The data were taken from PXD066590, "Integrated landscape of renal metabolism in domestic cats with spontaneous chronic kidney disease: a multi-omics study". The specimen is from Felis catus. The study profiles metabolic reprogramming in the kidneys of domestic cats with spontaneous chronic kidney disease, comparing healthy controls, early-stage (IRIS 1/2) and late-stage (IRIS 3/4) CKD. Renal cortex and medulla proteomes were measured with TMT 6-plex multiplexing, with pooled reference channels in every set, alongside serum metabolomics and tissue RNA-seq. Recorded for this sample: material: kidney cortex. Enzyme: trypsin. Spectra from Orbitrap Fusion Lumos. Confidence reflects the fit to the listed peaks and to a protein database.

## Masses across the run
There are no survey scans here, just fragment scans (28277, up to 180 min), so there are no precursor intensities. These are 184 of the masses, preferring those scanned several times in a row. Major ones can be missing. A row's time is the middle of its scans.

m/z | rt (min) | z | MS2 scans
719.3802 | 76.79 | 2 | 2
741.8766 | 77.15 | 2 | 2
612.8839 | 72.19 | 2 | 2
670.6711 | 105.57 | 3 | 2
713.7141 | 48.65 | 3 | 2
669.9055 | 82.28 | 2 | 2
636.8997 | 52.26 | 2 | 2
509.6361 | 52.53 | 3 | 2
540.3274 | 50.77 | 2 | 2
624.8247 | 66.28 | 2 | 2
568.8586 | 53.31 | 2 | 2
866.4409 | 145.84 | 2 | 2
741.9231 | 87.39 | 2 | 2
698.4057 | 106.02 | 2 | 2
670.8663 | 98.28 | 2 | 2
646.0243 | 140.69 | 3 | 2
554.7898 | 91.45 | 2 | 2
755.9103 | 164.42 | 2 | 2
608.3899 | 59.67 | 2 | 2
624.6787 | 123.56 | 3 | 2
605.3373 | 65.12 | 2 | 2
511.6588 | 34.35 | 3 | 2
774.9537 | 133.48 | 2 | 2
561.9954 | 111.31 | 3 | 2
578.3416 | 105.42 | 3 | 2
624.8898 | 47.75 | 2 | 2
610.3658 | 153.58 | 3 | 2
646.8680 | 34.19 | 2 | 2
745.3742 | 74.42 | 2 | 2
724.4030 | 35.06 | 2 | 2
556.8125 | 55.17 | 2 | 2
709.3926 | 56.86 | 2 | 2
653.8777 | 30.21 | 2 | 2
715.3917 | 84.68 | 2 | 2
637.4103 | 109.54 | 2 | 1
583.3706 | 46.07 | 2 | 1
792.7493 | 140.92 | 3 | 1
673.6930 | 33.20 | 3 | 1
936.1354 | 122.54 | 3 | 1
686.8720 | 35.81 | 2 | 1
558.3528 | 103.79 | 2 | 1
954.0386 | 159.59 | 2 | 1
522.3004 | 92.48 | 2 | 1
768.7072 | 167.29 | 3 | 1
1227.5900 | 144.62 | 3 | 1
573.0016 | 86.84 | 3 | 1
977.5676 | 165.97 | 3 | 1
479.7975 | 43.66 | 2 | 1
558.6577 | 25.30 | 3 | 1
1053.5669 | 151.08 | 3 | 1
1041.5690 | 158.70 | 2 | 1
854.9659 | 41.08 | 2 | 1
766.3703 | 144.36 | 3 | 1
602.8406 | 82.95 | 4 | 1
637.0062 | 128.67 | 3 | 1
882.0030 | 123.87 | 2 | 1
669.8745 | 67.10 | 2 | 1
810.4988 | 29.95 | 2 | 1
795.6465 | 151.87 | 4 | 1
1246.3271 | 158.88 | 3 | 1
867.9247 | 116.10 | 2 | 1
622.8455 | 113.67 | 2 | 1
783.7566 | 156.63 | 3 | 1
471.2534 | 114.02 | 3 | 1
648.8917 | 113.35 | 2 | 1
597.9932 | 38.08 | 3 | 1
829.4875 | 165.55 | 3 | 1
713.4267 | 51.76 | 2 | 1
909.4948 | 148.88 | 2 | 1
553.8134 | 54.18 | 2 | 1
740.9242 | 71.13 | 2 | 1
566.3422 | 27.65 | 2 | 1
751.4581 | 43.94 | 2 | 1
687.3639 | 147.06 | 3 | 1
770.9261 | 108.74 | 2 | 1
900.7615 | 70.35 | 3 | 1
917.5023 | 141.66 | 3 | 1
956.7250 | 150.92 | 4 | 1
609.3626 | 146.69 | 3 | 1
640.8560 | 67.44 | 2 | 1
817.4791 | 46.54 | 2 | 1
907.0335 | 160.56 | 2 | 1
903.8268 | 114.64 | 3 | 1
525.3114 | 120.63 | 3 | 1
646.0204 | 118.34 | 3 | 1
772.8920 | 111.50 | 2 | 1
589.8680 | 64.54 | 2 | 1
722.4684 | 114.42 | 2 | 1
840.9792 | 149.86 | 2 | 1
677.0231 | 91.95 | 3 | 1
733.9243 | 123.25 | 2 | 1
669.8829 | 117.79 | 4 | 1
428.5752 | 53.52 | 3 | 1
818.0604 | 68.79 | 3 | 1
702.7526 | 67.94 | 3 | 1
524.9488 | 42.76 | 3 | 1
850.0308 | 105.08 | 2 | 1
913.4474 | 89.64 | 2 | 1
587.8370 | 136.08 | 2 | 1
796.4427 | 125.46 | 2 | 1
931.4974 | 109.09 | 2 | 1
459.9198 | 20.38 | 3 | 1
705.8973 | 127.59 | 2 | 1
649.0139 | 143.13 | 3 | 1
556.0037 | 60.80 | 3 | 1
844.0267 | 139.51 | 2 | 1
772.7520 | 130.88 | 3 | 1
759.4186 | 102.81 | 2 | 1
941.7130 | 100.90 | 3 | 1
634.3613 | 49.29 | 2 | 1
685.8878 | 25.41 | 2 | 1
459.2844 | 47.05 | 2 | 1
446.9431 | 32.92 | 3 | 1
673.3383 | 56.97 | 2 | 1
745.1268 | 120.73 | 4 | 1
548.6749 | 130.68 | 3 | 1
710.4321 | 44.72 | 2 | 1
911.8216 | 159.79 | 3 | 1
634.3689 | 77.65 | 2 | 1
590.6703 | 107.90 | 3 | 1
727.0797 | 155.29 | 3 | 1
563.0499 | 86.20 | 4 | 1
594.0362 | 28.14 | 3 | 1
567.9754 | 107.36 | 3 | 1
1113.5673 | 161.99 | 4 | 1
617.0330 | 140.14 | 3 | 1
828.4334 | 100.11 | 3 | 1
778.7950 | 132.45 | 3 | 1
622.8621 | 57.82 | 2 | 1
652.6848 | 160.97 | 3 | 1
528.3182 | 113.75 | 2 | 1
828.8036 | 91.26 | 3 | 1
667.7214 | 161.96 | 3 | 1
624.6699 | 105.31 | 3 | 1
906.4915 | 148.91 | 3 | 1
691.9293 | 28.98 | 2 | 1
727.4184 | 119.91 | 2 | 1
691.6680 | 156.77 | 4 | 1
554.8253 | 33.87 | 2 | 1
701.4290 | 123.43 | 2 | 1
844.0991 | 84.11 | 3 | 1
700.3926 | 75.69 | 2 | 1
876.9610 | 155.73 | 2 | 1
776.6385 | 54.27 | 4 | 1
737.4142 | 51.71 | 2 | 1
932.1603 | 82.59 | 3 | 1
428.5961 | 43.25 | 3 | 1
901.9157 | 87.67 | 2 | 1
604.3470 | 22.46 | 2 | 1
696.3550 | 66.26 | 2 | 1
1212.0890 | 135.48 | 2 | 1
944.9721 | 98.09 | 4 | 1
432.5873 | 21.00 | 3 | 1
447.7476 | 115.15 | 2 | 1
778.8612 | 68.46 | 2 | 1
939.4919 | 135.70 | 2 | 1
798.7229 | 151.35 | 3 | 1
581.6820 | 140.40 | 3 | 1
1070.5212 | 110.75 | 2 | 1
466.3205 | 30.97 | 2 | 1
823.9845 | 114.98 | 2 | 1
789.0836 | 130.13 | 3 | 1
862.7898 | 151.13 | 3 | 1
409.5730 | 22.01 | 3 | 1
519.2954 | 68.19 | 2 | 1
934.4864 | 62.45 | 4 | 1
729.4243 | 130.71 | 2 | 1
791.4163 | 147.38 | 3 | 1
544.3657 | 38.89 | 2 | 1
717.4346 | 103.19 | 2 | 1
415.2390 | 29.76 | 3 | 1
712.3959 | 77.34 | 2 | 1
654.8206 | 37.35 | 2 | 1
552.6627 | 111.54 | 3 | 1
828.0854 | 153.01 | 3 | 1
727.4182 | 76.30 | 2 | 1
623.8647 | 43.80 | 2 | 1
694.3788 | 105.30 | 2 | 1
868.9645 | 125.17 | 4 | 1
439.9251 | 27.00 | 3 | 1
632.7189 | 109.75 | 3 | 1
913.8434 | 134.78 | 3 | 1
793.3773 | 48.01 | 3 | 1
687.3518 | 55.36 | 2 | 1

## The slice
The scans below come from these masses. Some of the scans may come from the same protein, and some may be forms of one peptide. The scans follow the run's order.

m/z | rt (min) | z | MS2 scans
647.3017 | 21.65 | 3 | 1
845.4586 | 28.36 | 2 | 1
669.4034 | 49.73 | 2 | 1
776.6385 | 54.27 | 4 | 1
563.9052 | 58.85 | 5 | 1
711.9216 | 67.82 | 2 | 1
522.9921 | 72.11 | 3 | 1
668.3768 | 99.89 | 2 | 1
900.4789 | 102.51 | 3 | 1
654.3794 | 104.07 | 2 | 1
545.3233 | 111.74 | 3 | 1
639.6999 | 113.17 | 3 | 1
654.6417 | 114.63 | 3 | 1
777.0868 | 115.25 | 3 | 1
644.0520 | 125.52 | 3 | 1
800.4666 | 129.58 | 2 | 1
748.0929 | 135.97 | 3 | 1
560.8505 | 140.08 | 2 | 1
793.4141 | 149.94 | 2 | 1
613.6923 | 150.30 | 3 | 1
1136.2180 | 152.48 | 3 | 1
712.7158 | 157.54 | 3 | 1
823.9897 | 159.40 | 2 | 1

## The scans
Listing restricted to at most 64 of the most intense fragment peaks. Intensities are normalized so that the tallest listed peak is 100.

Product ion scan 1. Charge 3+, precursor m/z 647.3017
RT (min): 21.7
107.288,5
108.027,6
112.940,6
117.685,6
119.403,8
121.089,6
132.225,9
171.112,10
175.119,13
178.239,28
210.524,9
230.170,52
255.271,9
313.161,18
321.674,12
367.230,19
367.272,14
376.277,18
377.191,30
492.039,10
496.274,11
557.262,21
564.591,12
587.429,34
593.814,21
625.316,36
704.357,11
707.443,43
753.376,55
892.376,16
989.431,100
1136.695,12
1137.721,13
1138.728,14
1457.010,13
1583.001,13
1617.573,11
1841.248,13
Peak identities: {"175.119": "y1", "557.262": "y4", "892.376": "y7", "989.431": "y8", "367.230": "b1", "496.274": "b2", "625.316": "b3", "313.161": "b3^2", "753.376": "b4", "377.191": "b4^2", "230.170": "whole tag"}
Leading candidate: [TMT6plex]-HEEQPTPGYDMHNR
Posterior probability: 0.99
Other possibilities: none in contention

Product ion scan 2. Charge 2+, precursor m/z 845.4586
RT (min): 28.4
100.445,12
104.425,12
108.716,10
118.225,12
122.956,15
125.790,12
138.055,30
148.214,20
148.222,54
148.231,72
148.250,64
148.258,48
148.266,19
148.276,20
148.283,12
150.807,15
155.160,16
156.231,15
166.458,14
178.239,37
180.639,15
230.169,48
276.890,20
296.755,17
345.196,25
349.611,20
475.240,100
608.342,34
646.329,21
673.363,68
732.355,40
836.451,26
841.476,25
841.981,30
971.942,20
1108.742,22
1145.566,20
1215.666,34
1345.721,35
Peak identities: {"475.240": "y3", "1345.721": "y9", "673.363": "y9^2", "345.196": "b1", "646.329": "b4", "1215.666": "b7", "608.342": "b7^2", "836.451": "precursor-18^2", "230.169": "whole tag"}
Leading candidate: [TMT6plex]-DGPFK[TMT6plex]PDHYR
Posterior probability: 0.85
Other possibilities: none in contention

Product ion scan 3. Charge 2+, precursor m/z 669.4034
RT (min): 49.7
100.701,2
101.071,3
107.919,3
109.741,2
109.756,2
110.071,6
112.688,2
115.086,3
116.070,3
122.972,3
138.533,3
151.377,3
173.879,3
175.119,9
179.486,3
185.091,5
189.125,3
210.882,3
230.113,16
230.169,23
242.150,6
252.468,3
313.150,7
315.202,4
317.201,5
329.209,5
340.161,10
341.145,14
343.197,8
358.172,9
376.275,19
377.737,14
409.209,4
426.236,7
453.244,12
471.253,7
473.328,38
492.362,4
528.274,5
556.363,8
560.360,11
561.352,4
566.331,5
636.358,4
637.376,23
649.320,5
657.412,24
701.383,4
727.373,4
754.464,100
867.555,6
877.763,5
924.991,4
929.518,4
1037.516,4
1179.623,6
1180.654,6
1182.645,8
Peak identities: {"376.275": "y1", "473.328": "y2", "560.360": "y3", "657.412": "y4", "754.464": "y5", "377.737": "y5^2", "867.555": "y6", "230.113": "b2", "358.172": "b4", "471.253": "b5", "340.161": "b4-18", "341.145": "b4-17", "453.244": "b5-18", "566.331": "b6-18", "101.071": "a1", "185.091": "internal-PS", "242.150": "internal-GAI", "343.197": "internal-TGAI", "230.169": "whole tag"}
Leading candidate: QTGAILPPSPK[TMT6plex]
Posterior probability: 0.99
Other possibilities: none in contention

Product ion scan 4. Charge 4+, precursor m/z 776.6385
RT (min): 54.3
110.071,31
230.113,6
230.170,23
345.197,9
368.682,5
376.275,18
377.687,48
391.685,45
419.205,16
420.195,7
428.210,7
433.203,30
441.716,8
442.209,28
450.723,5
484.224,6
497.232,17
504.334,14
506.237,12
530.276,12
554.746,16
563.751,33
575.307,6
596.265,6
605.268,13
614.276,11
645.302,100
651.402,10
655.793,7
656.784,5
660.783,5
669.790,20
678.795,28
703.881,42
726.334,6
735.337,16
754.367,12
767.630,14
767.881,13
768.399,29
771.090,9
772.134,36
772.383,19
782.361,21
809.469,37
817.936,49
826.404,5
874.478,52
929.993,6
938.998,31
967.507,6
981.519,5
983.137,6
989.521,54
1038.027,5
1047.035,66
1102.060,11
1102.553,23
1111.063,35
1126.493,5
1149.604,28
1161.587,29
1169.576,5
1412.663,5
Peak identities: {"376.275": "y1", "504.334": "y2", "651.402": "y3", "809.469": "y5", "981.519": "y7", "1149.604": "y9", "575.307": "y9^2", "703.881": "y11^2", "768.399": "y12^2", "817.936": "y13^2", "874.478": "y14^2", "938.998": "y15^2", "989.521": "y16^2", "1047.035": "y17^2", "1111.063": "y18^2", "1161.587": "y19^2", "345.197": "b1", "530.276": "b3", "645.302": "b4", "782.361": "b5", "391.685": "b5^2", "442.209": "b6^2", "506.237": "b7^2", "1126.493": "b8", "563.751": "b8^2", "614.276": "b9^2", "678.795": "b10^2", "735.337": "b11^2", "929.993": "y15-18^2", "1038.027": "y17-18^2", "1102.060": "y18-18^2", "1102.553": "y18-17^2", "433.203": "b6-18^2", "497.232": "b7-18^2", "554.746": "b8-18^2", "605.268": "b9-18^2", "669.790": "b10-18^2", "726.334": "b11-18^2", "754.367": "a5", "772.134": "precursor-18^4", "772.383": "precursor-17^4", "230.113": "internal-TQ", "110.071": "immonium H", "230.170": "whole tag"}
Leading candidate: [TMT6plex]-DGQDHTQDTELVETRPAGDGTFQK[TMT6plex]
Posterior probability: 0.99
Other possibilities: none in contention

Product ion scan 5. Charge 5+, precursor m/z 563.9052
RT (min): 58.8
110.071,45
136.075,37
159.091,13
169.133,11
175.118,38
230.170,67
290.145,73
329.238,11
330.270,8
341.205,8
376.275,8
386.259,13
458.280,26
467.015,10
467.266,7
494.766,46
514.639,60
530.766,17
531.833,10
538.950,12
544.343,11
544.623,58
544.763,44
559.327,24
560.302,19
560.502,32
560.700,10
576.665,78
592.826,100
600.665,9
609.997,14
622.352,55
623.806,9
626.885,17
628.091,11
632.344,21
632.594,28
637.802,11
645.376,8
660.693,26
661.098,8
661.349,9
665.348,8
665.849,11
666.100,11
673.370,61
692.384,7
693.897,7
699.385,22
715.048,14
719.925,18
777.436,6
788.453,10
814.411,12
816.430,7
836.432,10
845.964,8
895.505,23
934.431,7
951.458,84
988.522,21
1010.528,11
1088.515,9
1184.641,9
Peak identities: {"175.118": "y1", "290.145": "y2", "988.522": "y6", "494.766": "y6^2", "1184.641": "y8", "592.826": "y8^2", "514.639": "y9^3", "576.665": "y10^3", "622.352": "y11^3", "660.693": "y12^3", "715.048": "y13^3", "329.238": "b1", "458.280": "b2", "559.327": "b3", "673.370": "b4", "836.432": "b5", "951.458": "b6", "1088.515": "b7", "544.763": "b7^2", "637.802": "b8^2", "816.430": "b9^2", "544.623": "b9^3", "609.997": "b11^3", "934.431": "b6-17", "645.376": "a4", "560.302": "precursor-18^5", "560.502": "precursor-17^5", "544.343": "internal-WK[TMT6plex]", "699.385": "internal-PEK[TMT6plex]D", "814.411": "internal-PEK[TMT6plex]DD", "895.505": "internal-PVPEK[TMT6plex]D", "110.071": "immonium H", "136.075": "immonium Y", "159.091": "immonium W", "230.170": "whole tag", "560.700": "precursor-17^5 iso1"}
Leading candidate: [TMT6plex]-VETNYDHWK[TMT6plex]PVPEK[TMT6plex]DDR
Posterior probability: 0.99
Other possibilities: none in contention

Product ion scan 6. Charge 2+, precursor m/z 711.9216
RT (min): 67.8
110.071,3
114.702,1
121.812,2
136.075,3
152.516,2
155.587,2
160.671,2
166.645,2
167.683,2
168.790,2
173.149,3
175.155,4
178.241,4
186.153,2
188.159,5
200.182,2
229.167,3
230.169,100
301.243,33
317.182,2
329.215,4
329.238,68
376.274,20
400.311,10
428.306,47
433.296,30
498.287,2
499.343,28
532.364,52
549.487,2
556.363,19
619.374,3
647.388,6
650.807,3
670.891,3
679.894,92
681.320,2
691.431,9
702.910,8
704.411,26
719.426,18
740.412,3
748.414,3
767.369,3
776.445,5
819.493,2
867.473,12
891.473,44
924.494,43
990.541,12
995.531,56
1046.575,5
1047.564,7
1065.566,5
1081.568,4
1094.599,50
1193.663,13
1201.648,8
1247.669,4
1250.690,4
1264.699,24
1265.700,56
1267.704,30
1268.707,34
Peak identities: {"376.274": "y1", "433.296": "y2", "532.364": "y3", "647.388": "y4", "704.411": "y5", "867.473": "y6", "924.494": "y7", "995.531": "y8", "1094.599": "y9", "329.238": "b1", "428.306": "b2", "499.343": "b3", "556.363": "b4", "719.426": "b5", "776.445": "b6", "891.473": "b7", "990.541": "b8", "1047.564": "b9", "301.243": "a1", "400.311": "a2", "691.431": "a5", "702.910": "precursor-18^2", "136.075": "immonium Y", "230.169": "whole tag"}
Leading candidate: [TMT6plex]-VVAGYGDVGK[TMT6plex]
Posterior probability: 0.99
Other possibilities: none in contention

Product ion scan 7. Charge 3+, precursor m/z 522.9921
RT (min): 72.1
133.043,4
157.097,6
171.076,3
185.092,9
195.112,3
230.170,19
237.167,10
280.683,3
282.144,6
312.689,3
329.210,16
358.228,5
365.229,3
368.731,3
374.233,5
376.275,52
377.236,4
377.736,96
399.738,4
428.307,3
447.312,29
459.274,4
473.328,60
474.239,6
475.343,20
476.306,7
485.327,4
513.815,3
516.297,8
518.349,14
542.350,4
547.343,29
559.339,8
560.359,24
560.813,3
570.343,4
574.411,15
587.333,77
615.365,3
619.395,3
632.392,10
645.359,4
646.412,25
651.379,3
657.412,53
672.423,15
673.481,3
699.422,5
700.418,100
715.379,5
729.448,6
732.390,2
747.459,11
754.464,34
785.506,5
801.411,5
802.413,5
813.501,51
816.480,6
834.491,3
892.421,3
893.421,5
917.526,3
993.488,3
Against scan 3, this peptide measures about 229.16 Da heavier. Shared peaks include that scan's y1, y2, y3, y4, y5 and y5^2. Shifted by that mass: that scan's b2 to 459.274, b4 to 587.333, b5 to 700.418.
Peak identities: {"376.275": "y1", "473.328": "y2", "237.167": "y2^2", "560.359": "y3", "280.683": "y3^2", "657.412": "y4", "329.210": "y4^2", "754.464": "y5", "377.736": "y5^2", "358.228": "b1", "459.274": "b2", "516.297": "b3", "587.333": "b4", "700.418": "b5", "813.501": "b6", "542.350": "y3-18", "368.731": "y5-18^2", "559.339": "a4", "672.423": "a5", "785.506": "a6", "157.097": "internal-PS-28", "185.092": "internal-PS", "195.112": "internal-PP", "282.144": "internal-PPS", "230.170": "whole tag"}
Leading candidate: [TMT6plex]-QTGAILPPSPK[TMT6plex]
Posterior probability: 0.99
Other possibilities: none in contention

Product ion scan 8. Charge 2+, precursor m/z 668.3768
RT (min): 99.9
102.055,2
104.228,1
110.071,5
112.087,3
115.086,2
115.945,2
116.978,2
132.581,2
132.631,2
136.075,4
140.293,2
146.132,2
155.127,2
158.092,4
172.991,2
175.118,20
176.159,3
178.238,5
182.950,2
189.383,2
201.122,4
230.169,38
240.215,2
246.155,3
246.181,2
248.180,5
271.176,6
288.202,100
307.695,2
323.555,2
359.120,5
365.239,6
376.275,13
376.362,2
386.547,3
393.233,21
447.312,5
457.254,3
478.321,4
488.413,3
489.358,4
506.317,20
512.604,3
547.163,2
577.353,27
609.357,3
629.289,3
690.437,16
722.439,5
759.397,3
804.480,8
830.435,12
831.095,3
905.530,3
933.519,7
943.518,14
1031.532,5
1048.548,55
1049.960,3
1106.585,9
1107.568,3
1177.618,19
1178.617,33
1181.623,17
Peak identities: {"175.118": "y1", "288.202": "y2", "759.397": "y6", "830.435": "y7", "943.518": "y8", "393.233": "b1", "506.317": "b2", "577.353": "b3", "690.437": "b4", "804.480": "b5", "933.519": "b6", "1048.548": "b7", "158.092": "y1-17", "271.176": "y2-17", "629.289": "y5-17", "1031.532": "b7-17", "365.239": "a1", "478.321": "a2", "905.530": "a6", "359.120": "internal-NED", "102.055": "immonium E", "112.087": "immonium R-17", "136.075": "immonium Y", "230.169": "whole tag"}
Leading candidate: [TMT6plex]-YIALNEDLR
Posterior probability: 0.99
Other possibilities: none in contention

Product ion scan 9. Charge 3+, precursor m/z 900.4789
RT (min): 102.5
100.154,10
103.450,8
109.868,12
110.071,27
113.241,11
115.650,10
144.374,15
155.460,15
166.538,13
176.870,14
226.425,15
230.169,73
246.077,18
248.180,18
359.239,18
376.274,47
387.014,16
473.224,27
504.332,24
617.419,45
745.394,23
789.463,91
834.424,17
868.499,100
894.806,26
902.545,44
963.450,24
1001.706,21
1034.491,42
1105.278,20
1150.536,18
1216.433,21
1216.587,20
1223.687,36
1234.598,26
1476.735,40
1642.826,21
Peak identities: {"376.274": "y1", "504.332": "y2", "617.419": "y3", "789.463": "y5", "902.545": "y6", "1223.687": "y9", "963.450": "b8", "1034.491": "b9", "1234.598": "b11", "1476.735": "b13", "1216.587": "b11-18", "1642.826": "b15-18", "894.806": "precursor-17^3", "110.071": "immonium H", "230.169": "whole tag"}
Leading candidate: [TMT6plex]-SGTTNESGALSLEPSHIGDLQK[TMT6plex]
Posterior probability: 0.90
Other possibilities: none in contention

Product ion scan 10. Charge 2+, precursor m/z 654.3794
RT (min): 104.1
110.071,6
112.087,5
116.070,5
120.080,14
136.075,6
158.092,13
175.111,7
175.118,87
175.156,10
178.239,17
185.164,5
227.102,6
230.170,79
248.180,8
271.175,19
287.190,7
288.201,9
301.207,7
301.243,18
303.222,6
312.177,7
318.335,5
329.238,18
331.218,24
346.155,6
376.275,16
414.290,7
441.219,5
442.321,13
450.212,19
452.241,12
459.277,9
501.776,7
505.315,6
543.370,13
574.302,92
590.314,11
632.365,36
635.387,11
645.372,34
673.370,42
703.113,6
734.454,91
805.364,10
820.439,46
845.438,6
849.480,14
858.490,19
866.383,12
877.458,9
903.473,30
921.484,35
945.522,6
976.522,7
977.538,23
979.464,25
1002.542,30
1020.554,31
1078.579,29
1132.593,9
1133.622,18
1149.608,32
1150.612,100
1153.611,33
Peak identities: {"175.118": "y1", "288.201": "y2", "635.387": "y5", "734.454": "y6", "849.480": "y7", "977.538": "y8", "331.218": "b1", "459.277": "b2", "574.302": "b3", "673.370": "b4", "820.439": "b5", "921.484": "b6", "1020.554": "b7", "158.092": "y1-17", "271.175": "y2-17", "903.473": "b6-18", "1002.542": "b7-18", "303.222": "a1", "645.372": "precursor-18^2", "112.087": "immonium R-17", "120.080": "immonium F", "230.170": "whole tag"}
Leading candidate: [TMT6plex]-TQDVFTVIR
Posterior probability: 0.99
Other possibilities: none in contention

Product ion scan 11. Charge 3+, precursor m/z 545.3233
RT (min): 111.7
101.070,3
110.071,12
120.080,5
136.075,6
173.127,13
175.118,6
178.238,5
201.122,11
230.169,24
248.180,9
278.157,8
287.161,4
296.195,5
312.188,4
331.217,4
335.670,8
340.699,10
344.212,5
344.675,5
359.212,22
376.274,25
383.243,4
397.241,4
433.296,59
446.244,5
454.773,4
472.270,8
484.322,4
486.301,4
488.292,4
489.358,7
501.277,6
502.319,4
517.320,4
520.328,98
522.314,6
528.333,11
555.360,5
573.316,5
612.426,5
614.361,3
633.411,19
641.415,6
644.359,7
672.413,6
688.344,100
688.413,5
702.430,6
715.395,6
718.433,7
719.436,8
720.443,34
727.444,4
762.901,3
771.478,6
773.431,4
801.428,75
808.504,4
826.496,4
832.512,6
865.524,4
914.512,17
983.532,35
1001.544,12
Peak identities: {"376.274": "y1", "433.296": "y2", "520.328": "y3", "633.411": "y4", "720.443": "y5", "344.212": "b1", "472.270": "b2", "573.316": "b3", "688.344": "b4", "801.428": "b5", "914.512": "b6", "1001.544": "b7", "502.319": "y3-18", "702.430": "y5-18", "522.314": "y8-18^2", "983.532": "b7-18", "773.431": "a5", "173.127": "internal-LS-28", "201.122": "internal-LS", "101.070": "immonium Q", "230.169": "whole tag"}
Leading candidate: [TMT6plex]-NQTDLLSLSGK[TMT6plex]
Posterior probability: 0.99
Other possibilities: none in contention

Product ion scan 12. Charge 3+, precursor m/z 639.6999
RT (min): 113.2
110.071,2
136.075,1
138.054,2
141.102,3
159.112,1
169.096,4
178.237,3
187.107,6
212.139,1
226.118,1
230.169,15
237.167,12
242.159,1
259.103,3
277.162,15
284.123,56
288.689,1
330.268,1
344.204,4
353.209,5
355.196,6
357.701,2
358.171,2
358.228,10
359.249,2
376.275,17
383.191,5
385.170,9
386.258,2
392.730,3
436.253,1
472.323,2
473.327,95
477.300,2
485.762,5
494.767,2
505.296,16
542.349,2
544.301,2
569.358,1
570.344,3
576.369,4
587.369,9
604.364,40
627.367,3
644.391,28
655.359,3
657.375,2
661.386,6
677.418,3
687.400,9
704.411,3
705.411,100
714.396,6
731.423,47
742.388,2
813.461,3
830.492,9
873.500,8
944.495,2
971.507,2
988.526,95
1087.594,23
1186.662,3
Peak identities: {"376.275": "y1", "473.327": "y2", "237.167": "y2^2", "587.369": "y3", "644.391": "y4", "731.423": "y5", "830.492": "y6", "358.228": "b1", "505.296": "b2", "604.364": "b3", "705.411": "b4", "873.500": "b6", "988.526": "b7", "1087.594": "b8", "1186.662": "b9", "359.249": "y1-17", "569.358": "y3-18", "570.344": "y3-17", "627.367": "y4-17", "714.396": "y5-17", "357.701": "y5-17^2", "813.461": "y6-17", "687.400": "b4-18", "971.507": "b7-17", "477.300": "a2", "576.369": "a3", "677.418": "a4", "141.102": "internal-PA-28", "159.112": "internal-VS-28", "169.096": "internal-PA", "187.107": "internal-VS", "259.103": "internal-SGN", "284.123": "internal-PAD", "358.171": "internal-VSGN", "383.191": "internal-PADV", "385.170": "internal-TPAD", "230.169": "whole tag"}
Leading candidate: [TMT6plex]-QFVTPADVVSGNPK[TMT6plex]
Posterior probability: 0.99
Other possibilities: none in contention

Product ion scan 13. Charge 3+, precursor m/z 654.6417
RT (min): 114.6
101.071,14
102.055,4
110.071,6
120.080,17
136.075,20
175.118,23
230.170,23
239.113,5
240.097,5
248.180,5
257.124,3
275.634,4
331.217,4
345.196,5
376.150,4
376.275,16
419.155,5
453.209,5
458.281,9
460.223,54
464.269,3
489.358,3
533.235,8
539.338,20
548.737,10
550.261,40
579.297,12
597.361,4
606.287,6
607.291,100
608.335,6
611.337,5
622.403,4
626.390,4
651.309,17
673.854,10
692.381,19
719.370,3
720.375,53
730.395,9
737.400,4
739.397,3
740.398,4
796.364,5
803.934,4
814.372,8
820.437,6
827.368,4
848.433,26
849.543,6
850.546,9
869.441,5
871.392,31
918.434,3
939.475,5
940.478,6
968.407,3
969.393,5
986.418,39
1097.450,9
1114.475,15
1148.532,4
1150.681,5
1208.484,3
Peak identities: {"175.118": "y1", "453.209": "y3", "550.261": "y4", "275.634": "y4^2", "651.309": "y5", "814.372": "y6", "871.392": "y7", "986.418": "y8", "1114.475": "y9", "345.196": "b1", "460.223": "b2", "607.291": "b3", "720.375": "b4", "848.433": "b5", "1148.532": "b8", "533.235": "y4-17", "796.364": "y6-18", "968.407": "y8-18", "969.393": "y8-17", "1097.450": "y9-17", "548.737": "y9-18^2", "579.297": "a3", "692.381": "a4", "820.437": "a5", "257.124": "internal-QQ", "376.150": "internal-PYD", "101.071": "immonium Q", "120.080": "immonium F", "136.075": "immonium Y", "230.170": "whole tag"}
Leading candidate: [TMT6plex]-DDFLQQN[Deamidated]GYTPYDR
Posterior probability: 0.99
Other possibilities: none in contention

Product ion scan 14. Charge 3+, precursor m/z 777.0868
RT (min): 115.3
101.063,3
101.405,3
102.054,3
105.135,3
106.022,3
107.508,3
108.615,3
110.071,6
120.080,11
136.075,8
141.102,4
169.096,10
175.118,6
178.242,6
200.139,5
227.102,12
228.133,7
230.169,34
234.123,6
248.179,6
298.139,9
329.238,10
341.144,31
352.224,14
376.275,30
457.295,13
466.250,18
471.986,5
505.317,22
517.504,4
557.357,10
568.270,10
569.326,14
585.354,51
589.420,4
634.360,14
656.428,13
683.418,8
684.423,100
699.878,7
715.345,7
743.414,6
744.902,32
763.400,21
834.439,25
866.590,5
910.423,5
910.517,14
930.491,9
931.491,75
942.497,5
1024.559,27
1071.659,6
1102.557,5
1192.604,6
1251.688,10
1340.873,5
Peak identities: {"376.275": "y1", "505.317": "y2", "634.360": "y3", "763.400": "y4", "834.439": "y5", "931.491": "y6", "466.250": "y6^2", "1192.604": "y8", "329.238": "b1", "457.295": "b2", "585.354": "b3", "684.423": "b4", "910.517": "b6", "1024.559": "b7", "1251.688": "b9", "557.357": "a3", "656.428": "a4", "141.102": "internal-PA-28", "169.096": "internal-PA", "200.139": "internal-QV-28", "227.102": "internal-PE", "228.133": "internal-QV", "298.139": "internal-PAE", "341.144": "internal-PEN", "568.270": "internal-PENIN", "102.054": "immonium E", "120.080": "immonium F", "230.169": "whole tag"}
Leading candidate: [TMT6plex]-VQQVPENINFPAEEEK[TMT6plex]
Posterior probability: 0.99
Other possibilities: none in contention

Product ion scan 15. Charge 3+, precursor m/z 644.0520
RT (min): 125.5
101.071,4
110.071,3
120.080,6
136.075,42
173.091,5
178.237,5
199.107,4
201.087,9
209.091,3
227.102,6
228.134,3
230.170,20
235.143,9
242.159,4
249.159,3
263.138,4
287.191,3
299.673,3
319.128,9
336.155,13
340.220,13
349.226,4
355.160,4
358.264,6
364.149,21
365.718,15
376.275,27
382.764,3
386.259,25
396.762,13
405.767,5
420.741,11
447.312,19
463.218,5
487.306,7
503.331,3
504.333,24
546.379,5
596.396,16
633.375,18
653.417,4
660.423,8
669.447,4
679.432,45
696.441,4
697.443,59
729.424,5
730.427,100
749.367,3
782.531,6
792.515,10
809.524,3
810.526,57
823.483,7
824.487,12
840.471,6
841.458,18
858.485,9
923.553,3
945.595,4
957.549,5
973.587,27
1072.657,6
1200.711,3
Peak identities: {"376.275": "y1", "504.333": "y2", "633.375": "y3", "730.427": "y4", "365.718": "y4^2", "858.485": "y5", "957.549": "y6", "287.191": "b1", "386.259": "b2", "596.396": "b4", "697.443": "b5", "810.526": "b6", "973.587": "b7", "1072.657": "b8", "1200.711": "b9", "487.306": "y2-17", "840.471": "y5-18", "841.458": "y5-17", "420.741": "y5-18^2", "679.432": "b5-18", "792.515": "b6-18", "358.264": "a2", "669.447": "a5", "782.531": "a6", "945.595": "a7", "199.107": "internal-PE-28", "209.091": "internal-PE-18", "227.102": "internal-PE", "228.134": "internal-VQ", "235.143": "internal-YV-28", "263.138": "internal-YV", "355.160": "internal-QPE", "101.071": "immonium Q", "136.075": "immonium Y", "230.170": "whole tag"}
Leading candidate: [TMT6plex]-GVPLTIYVQPEQK[TMT6plex]
Posterior probability: 0.99
Other possibilities: none in contention

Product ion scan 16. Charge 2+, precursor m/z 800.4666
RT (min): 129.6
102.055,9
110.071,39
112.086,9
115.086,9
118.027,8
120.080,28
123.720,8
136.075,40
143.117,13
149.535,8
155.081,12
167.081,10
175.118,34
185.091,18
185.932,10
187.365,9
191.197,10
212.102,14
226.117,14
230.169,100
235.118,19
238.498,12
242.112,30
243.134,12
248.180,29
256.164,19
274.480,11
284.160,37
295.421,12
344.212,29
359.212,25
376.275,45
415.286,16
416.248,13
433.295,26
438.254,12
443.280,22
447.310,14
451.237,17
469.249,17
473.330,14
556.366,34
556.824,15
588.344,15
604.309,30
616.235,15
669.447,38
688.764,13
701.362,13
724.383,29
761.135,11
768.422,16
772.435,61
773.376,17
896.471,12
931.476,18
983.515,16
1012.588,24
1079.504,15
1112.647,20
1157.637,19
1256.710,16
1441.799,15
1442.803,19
Peak identities: {"175.118": "y1", "588.344": "y6", "931.476": "y9", "1157.637": "y11", "1256.710": "y12", "344.212": "b1", "443.280": "b2", "556.366": "b3", "669.447": "b4", "1012.588": "b7", "415.286": "a2", "256.164": "internal-VVG", "102.055": "immonium E", "112.086": "immonium R-17", "230.169": "whole tag"}
Leading candidate: [TMT6plex]-NVLIVEDVVGTGR
Posterior probability: 0.99
Other possibilities: none in contention

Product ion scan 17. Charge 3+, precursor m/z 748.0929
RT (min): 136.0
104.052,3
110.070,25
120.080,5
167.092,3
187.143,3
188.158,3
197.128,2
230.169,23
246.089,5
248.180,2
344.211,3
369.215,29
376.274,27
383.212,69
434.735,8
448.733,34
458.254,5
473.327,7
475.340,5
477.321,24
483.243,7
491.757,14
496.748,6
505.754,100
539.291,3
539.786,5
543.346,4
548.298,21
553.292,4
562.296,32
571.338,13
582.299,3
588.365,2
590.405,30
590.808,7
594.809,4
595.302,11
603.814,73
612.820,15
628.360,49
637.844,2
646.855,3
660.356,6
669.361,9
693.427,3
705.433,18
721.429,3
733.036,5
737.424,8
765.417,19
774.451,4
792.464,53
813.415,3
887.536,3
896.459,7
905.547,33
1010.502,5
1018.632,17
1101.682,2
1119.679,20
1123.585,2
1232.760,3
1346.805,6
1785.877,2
Peak identities: {"376.274": "y1", "477.321": "y2", "590.405": "y3", "705.433": "y4", "792.464": "y5", "905.547": "y6", "1018.632": "y7", "1119.679": "y8", "1232.760": "y9", "1346.805": "y10", "344.211": "b1", "458.254": "b3", "571.338": "b4", "628.360": "b5", "765.417": "b6", "383.212": "b6^2", "896.459": "b7", "448.733": "b7^2", "1010.502": "b8", "505.754": "b8^2", "1123.585": "b9", "562.296": "b9^2", "612.820": "b10^2", "669.361": "b11^2", "774.451": "y5-18", "887.536": "y6-18", "496.748": "b8-18^2", "553.292": "b9-18^2", "603.814": "b10-18^2", "660.356": "b11-18^2", "543.346": "a4", "737.424": "a6", "246.089": "internal-MN", "104.052": "immonium M", "110.070": "immonium H", "230.169": "whole tag"}
Leading candidate: [TMT6plex]-NGGLGHMNITLLSDLTK[TMT6plex]
Posterior probability: 0.99
Other possibilities: none in contention

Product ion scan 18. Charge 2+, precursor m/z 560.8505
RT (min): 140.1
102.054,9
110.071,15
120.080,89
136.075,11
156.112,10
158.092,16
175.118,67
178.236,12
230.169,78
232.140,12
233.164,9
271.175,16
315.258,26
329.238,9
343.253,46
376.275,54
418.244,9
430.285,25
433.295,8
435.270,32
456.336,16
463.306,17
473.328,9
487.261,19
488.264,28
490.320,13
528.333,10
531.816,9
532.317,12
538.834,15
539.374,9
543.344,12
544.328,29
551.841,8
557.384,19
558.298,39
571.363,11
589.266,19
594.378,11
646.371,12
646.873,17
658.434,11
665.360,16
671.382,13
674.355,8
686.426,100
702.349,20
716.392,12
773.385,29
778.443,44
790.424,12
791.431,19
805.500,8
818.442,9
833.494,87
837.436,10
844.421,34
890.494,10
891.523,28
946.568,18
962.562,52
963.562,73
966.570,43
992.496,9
Peak identities: {"175.118": "y1", "435.270": "y3", "665.360": "y5", "778.443": "y6", "343.253": "b1", "456.336": "b2", "557.384": "b3", "686.426": "b4", "833.494": "b5", "158.092": "y1-17", "271.175": "y2-17", "418.244": "y3-17", "539.374": "b3-18", "315.258": "a1", "658.434": "a4", "805.500": "a5", "551.841": "precursor-18^2", "102.054": "immonium E", "120.080": "immonium F", "230.169": "whole tag"}
Leading candidate: [TMT6plex]-ILTEFLR
Posterior probability: 0.98
Other possibilities: none in contention

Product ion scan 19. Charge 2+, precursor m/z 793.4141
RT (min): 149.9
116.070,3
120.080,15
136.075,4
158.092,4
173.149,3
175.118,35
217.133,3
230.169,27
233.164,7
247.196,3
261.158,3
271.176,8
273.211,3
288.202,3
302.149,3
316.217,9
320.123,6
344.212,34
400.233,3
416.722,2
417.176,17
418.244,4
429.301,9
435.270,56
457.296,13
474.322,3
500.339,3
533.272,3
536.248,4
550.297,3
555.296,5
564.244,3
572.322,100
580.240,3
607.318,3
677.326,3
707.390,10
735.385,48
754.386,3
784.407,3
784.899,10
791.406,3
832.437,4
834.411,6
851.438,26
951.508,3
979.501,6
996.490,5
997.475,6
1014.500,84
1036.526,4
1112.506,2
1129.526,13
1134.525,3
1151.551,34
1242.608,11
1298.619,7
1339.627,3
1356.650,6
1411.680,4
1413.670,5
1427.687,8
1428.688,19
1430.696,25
Peak identities: {"175.118": "y1", "288.202": "y2", "435.270": "y3", "550.297": "y4", "607.318": "y5", "754.386": "y6", "851.438": "y7", "1014.500": "y8", "1129.526": "y9", "1242.608": "y10", "344.212": "b1", "457.296": "b2", "572.322": "b3", "735.385": "b4", "832.437": "b5", "979.501": "b6", "1036.526": "b7", "1151.551": "b8", "1298.619": "b9", "158.092": "y1-17", "271.176": "y2-17", "418.244": "y3-17", "533.272": "y4-17", "834.411": "y7-17", "996.490": "y8-18", "997.475": "y8-17", "1112.506": "y9-17", "555.296": "b3-17", "1134.525": "b8-17", "316.217": "a1", "429.301": "a2", "707.390": "a4", "951.508": "a6", "784.407": "precursor-18^2", "784.899": "precursor-17^2", "233.164": "internal-FL-28", "261.158": "internal-FL", "302.149": "internal-PFG", "320.123": "internal-FGD", "417.176": "internal-PFGD", "564.244": "internal-PFGDF", "677.326": "internal-PFGDFL", "120.080": "immonium F", "136.075": "immonium Y", "230.169": "whole tag"}
Leading candidate: [TMT6plex]-NLDYPFGDFLR
Posterior probability: 0.99
Other possibilities: none in contention

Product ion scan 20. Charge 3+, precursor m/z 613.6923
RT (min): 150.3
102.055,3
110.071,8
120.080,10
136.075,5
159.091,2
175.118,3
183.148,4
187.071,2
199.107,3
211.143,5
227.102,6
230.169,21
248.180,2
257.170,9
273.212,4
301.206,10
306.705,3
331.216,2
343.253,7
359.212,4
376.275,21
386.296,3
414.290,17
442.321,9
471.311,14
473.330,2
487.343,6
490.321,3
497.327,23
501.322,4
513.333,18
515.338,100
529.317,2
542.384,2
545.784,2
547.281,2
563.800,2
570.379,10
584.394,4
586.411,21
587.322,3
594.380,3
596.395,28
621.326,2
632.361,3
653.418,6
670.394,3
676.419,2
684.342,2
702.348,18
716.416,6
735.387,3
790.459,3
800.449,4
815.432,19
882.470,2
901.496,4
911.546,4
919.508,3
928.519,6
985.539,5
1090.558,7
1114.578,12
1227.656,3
Peak identities: {"376.275": "y1", "513.333": "y2", "257.170": "y2^2", "306.705": "y3^2", "911.546": "y6", "359.212": "b1", "587.322": "b3", "702.348": "b4", "815.432": "b5", "928.519": "b6", "985.539": "b7", "1114.578": "b8", "1227.656": "b9", "684.342": "b4-18", "331.216": "a1", "102.055": "immonium E", "110.071": "immonium H", "230.169": "whole tag"}
Leading candidate: [TMT6plex]-EIDDLIGELVHK[TMT6plex]
Posterior probability: 0.99
Other possibilities: none in contention

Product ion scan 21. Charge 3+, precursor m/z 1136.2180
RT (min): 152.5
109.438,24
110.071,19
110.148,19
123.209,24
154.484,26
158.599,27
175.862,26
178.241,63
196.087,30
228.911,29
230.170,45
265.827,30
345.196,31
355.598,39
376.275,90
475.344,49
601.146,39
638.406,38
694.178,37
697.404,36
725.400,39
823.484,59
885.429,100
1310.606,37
Peak identities: {"376.275": "y1", "475.344": "y2", "638.406": "y3", "823.484": "y5", "345.196": "b1", "725.400": "b5", "885.429": "b6", "697.404": "a5", "230.170": "whole tag"}
Leading candidate: [TMT6plex]-DSPPVC[Carbamidomethyl]PVDASGC[Carbamidomethyl]FTAEVTDFTGQYVK[TMT6plex] at M+1
Posterior probability: 0.90
Other possibilities: none in contention

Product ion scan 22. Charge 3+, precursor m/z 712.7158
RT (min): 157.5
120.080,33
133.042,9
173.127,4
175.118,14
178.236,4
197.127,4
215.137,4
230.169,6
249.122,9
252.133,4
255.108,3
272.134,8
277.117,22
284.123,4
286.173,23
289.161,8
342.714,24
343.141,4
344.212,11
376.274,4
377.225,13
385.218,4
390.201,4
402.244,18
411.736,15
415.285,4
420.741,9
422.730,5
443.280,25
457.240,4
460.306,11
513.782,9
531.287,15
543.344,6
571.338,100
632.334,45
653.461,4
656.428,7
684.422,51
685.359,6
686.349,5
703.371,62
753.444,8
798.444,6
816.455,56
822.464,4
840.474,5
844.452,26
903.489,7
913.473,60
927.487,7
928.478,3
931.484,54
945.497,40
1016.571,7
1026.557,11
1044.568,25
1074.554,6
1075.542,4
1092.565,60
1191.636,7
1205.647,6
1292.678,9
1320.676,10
Peak identities: {"175.118": "y1", "289.161": "y2", "402.244": "y3", "531.287": "y4", "632.334": "y5", "703.371": "y6", "816.455": "y7", "945.497": "y8", "1092.565": "y9", "1205.647": "y10", "1292.678": "y11", "344.212": "b1", "443.280": "b2", "571.338": "b3", "684.422": "b4", "844.452": "b5", "931.484": "b6", "1044.568": "b7", "1191.636": "b8", "1320.676": "b9", "272.134": "y2-17", "385.218": "y3-17", "685.359": "y6-18", "686.349": "y6-17", "798.444": "y7-18", "927.487": "y8-18", "928.478": "y8-17", "1074.554": "y9-18", "1075.542": "y9-17", "913.473": "b6-18", "1026.557": "b7-18", "415.285": "a2", "543.344": "a3", "656.428": "a4", "903.489": "a6", "1016.571": "a7", "249.122": "internal-FE-28", "277.117": "internal-FE", "286.173": "internal-IAT", "390.201": "internal-IFE", "120.080": "immonium F", "133.042": "immonium C(cam)", "230.169": "whole tag"}
Leading candidate: [TMT6plex]-NVQIC[Carbamidomethyl]SIFEIATELNR
Posterior probability: 0.99
Other possibilities: none in contention

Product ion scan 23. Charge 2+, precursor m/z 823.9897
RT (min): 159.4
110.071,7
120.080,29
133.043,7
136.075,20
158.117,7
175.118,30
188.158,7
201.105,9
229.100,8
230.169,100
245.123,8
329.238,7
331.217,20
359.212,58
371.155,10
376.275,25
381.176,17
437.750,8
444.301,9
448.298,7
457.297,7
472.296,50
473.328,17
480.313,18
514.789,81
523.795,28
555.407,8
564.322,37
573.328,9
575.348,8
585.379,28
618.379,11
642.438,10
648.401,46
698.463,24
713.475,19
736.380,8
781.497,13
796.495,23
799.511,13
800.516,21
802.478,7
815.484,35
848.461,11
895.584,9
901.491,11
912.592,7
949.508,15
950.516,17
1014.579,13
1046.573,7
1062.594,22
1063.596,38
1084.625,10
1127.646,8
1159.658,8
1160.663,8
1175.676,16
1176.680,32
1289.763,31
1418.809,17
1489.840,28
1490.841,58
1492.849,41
Peak identities: {"175.118": "y1", "575.348": "y5", "848.461": "y7", "949.508": "y8", "1062.594": "y9", "1175.676": "y10", "359.212": "b1", "472.296": "b2", "585.379": "b3", "698.463": "b4", "799.511": "b5", "912.592": "b6", "1159.658": "b8", "245.123": "y2-17", "781.497": "b5-18", "331.217": "a1", "444.301": "a2", "133.043": "immonium C(cam)", "230.169": "whole tag", "950.516": "y8 iso1", "1160.663": "b8 iso1"}
Leading candidate: [TMT6plex]-ELIITLC[Carbamidomethyl]SLISR
Posterior probability: 0.99
Other possibilities: none in contention

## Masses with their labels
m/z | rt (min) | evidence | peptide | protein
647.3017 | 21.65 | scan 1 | [TMT6plex]-HEEQPTPGYDMHNR | TJP1
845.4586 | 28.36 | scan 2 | [TMT6plex]-DGPFK[TMT6plex]PDHYR | AHCY
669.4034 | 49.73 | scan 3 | QTGAILPPSPK[TMT6plex] | DBT
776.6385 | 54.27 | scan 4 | [TMT6plex]-DGQDHTQDTELVETRPAGDGTFQK[TMT6plex] | Ig-like domain-containing protein (A0ABI7Z5P2)
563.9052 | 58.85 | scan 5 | [TMT6plex]-VETNYDHWK[TMT6plex]PVPEK[TMT6plex]DDR | NAAA
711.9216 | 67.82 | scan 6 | [TMT6plex]-VVAGYGDVGK[TMT6plex] | AHCY
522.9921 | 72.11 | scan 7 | [TMT6plex]-QTGAILPPSPK[TMT6plex] | DBT
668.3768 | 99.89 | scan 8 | [TMT6plex]-YIALNEDLR | Ig-like domain-containing protein (A0ABI7Z5P2)
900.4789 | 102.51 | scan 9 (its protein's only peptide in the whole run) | [TMT6plex]-SGTTNESGALSLEPSHIGDLQK[TMT6plex] | NUFIP2 (rests on one peptide)
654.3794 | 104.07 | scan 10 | [TMT6plex]-TQDVFTVIR | ENPEP
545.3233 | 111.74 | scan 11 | [TMT6plex]-NQTDLLSLSGK[TMT6plex] | IARS1
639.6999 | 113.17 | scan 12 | [TMT6plex]-QFVTPADVVSGNPK[TMT6plex] | PLS3
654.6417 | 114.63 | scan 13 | [TMT6plex]-DDFLQQN[Deamidated]GYTPYDR | ATP6V1A
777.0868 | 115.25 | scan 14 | [TMT6plex]-VQQVPENINFPAEEEK[TMT6plex] | IARS1
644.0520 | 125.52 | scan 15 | [TMT6plex]-GVPLTIYVQPEQK[TMT6plex] | ENPEP
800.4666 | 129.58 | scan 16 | [TMT6plex]-NVLIVEDVVGTGR | PRTFDC1
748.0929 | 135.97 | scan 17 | [TMT6plex]-NGGLGHMNITLLSDLTK[TMT6plex] | PRDX3
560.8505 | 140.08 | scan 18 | [TMT6plex]-ILTEFLR | NIBAN2
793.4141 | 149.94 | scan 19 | [TMT6plex]-NLDYPFGDFLR | NAAA
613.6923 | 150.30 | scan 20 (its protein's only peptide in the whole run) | [TMT6plex]-EIDDLIGELVHK[TMT6plex] | ENPP4 (rests on one peptide)
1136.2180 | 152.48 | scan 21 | [TMT6plex]-DSPPVC[Carbamidomethyl]PVDASGC[Carbamidomethyl]FTAEVTDFTGQYVK[TMT6plex] at M+1 | IARS1
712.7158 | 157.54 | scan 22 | [TMT6plex]-NVQIC[Carbamidomethyl]SIFEIATELNR | DBT
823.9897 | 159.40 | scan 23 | [TMT6plex]-ELIITLC[Carbamidomethyl]SLISR | MECR

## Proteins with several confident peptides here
- Scans 2 and 6: 2 peptides of S-adenosyl-L-homocysteine hydrolase NAD binding domain-containing protein (AHCY, A0ABI7Z0G6). These scans cover residues 225-234 and 430-439 of its 440 residues.
- Scans 3, 7 and 22: 2 peptides of Dihydrolipoamide acetyltransferase component of pyruvate dehydrogenase complex (DBT, A0ABI7YYP4). These scans cover residues 219-229 and 368-383 of its 489 residues.
- Scans 4 and 8: 2 peptides of Ig-like domain-containing protein (A0ABI7Z5P2). These scans cover residues 192-200 and 289-312 of its 407 residues.
- Scans 5 and 19: 2 peptides of N-acylethanolamine-hydrolyzing acid amidase (NAAA, A0ABI7X3P4). These scans cover residues 142-152 and 283-299 of its 357 residues.
- Scans 10 and 15: 2 peptides of Aminopeptidase (ENPEP, A0ABI7YXB6). These scans cover residues 299-311 and 842-850 of its 952 residues.
- Scans 11, 14 and 21: 3 peptides of isoleucine--tRNA ligase (IARS1, A0ABI7X2A0). These scans cover residues 42-57, 385-411 and 1180-1190 of its 1302 residues.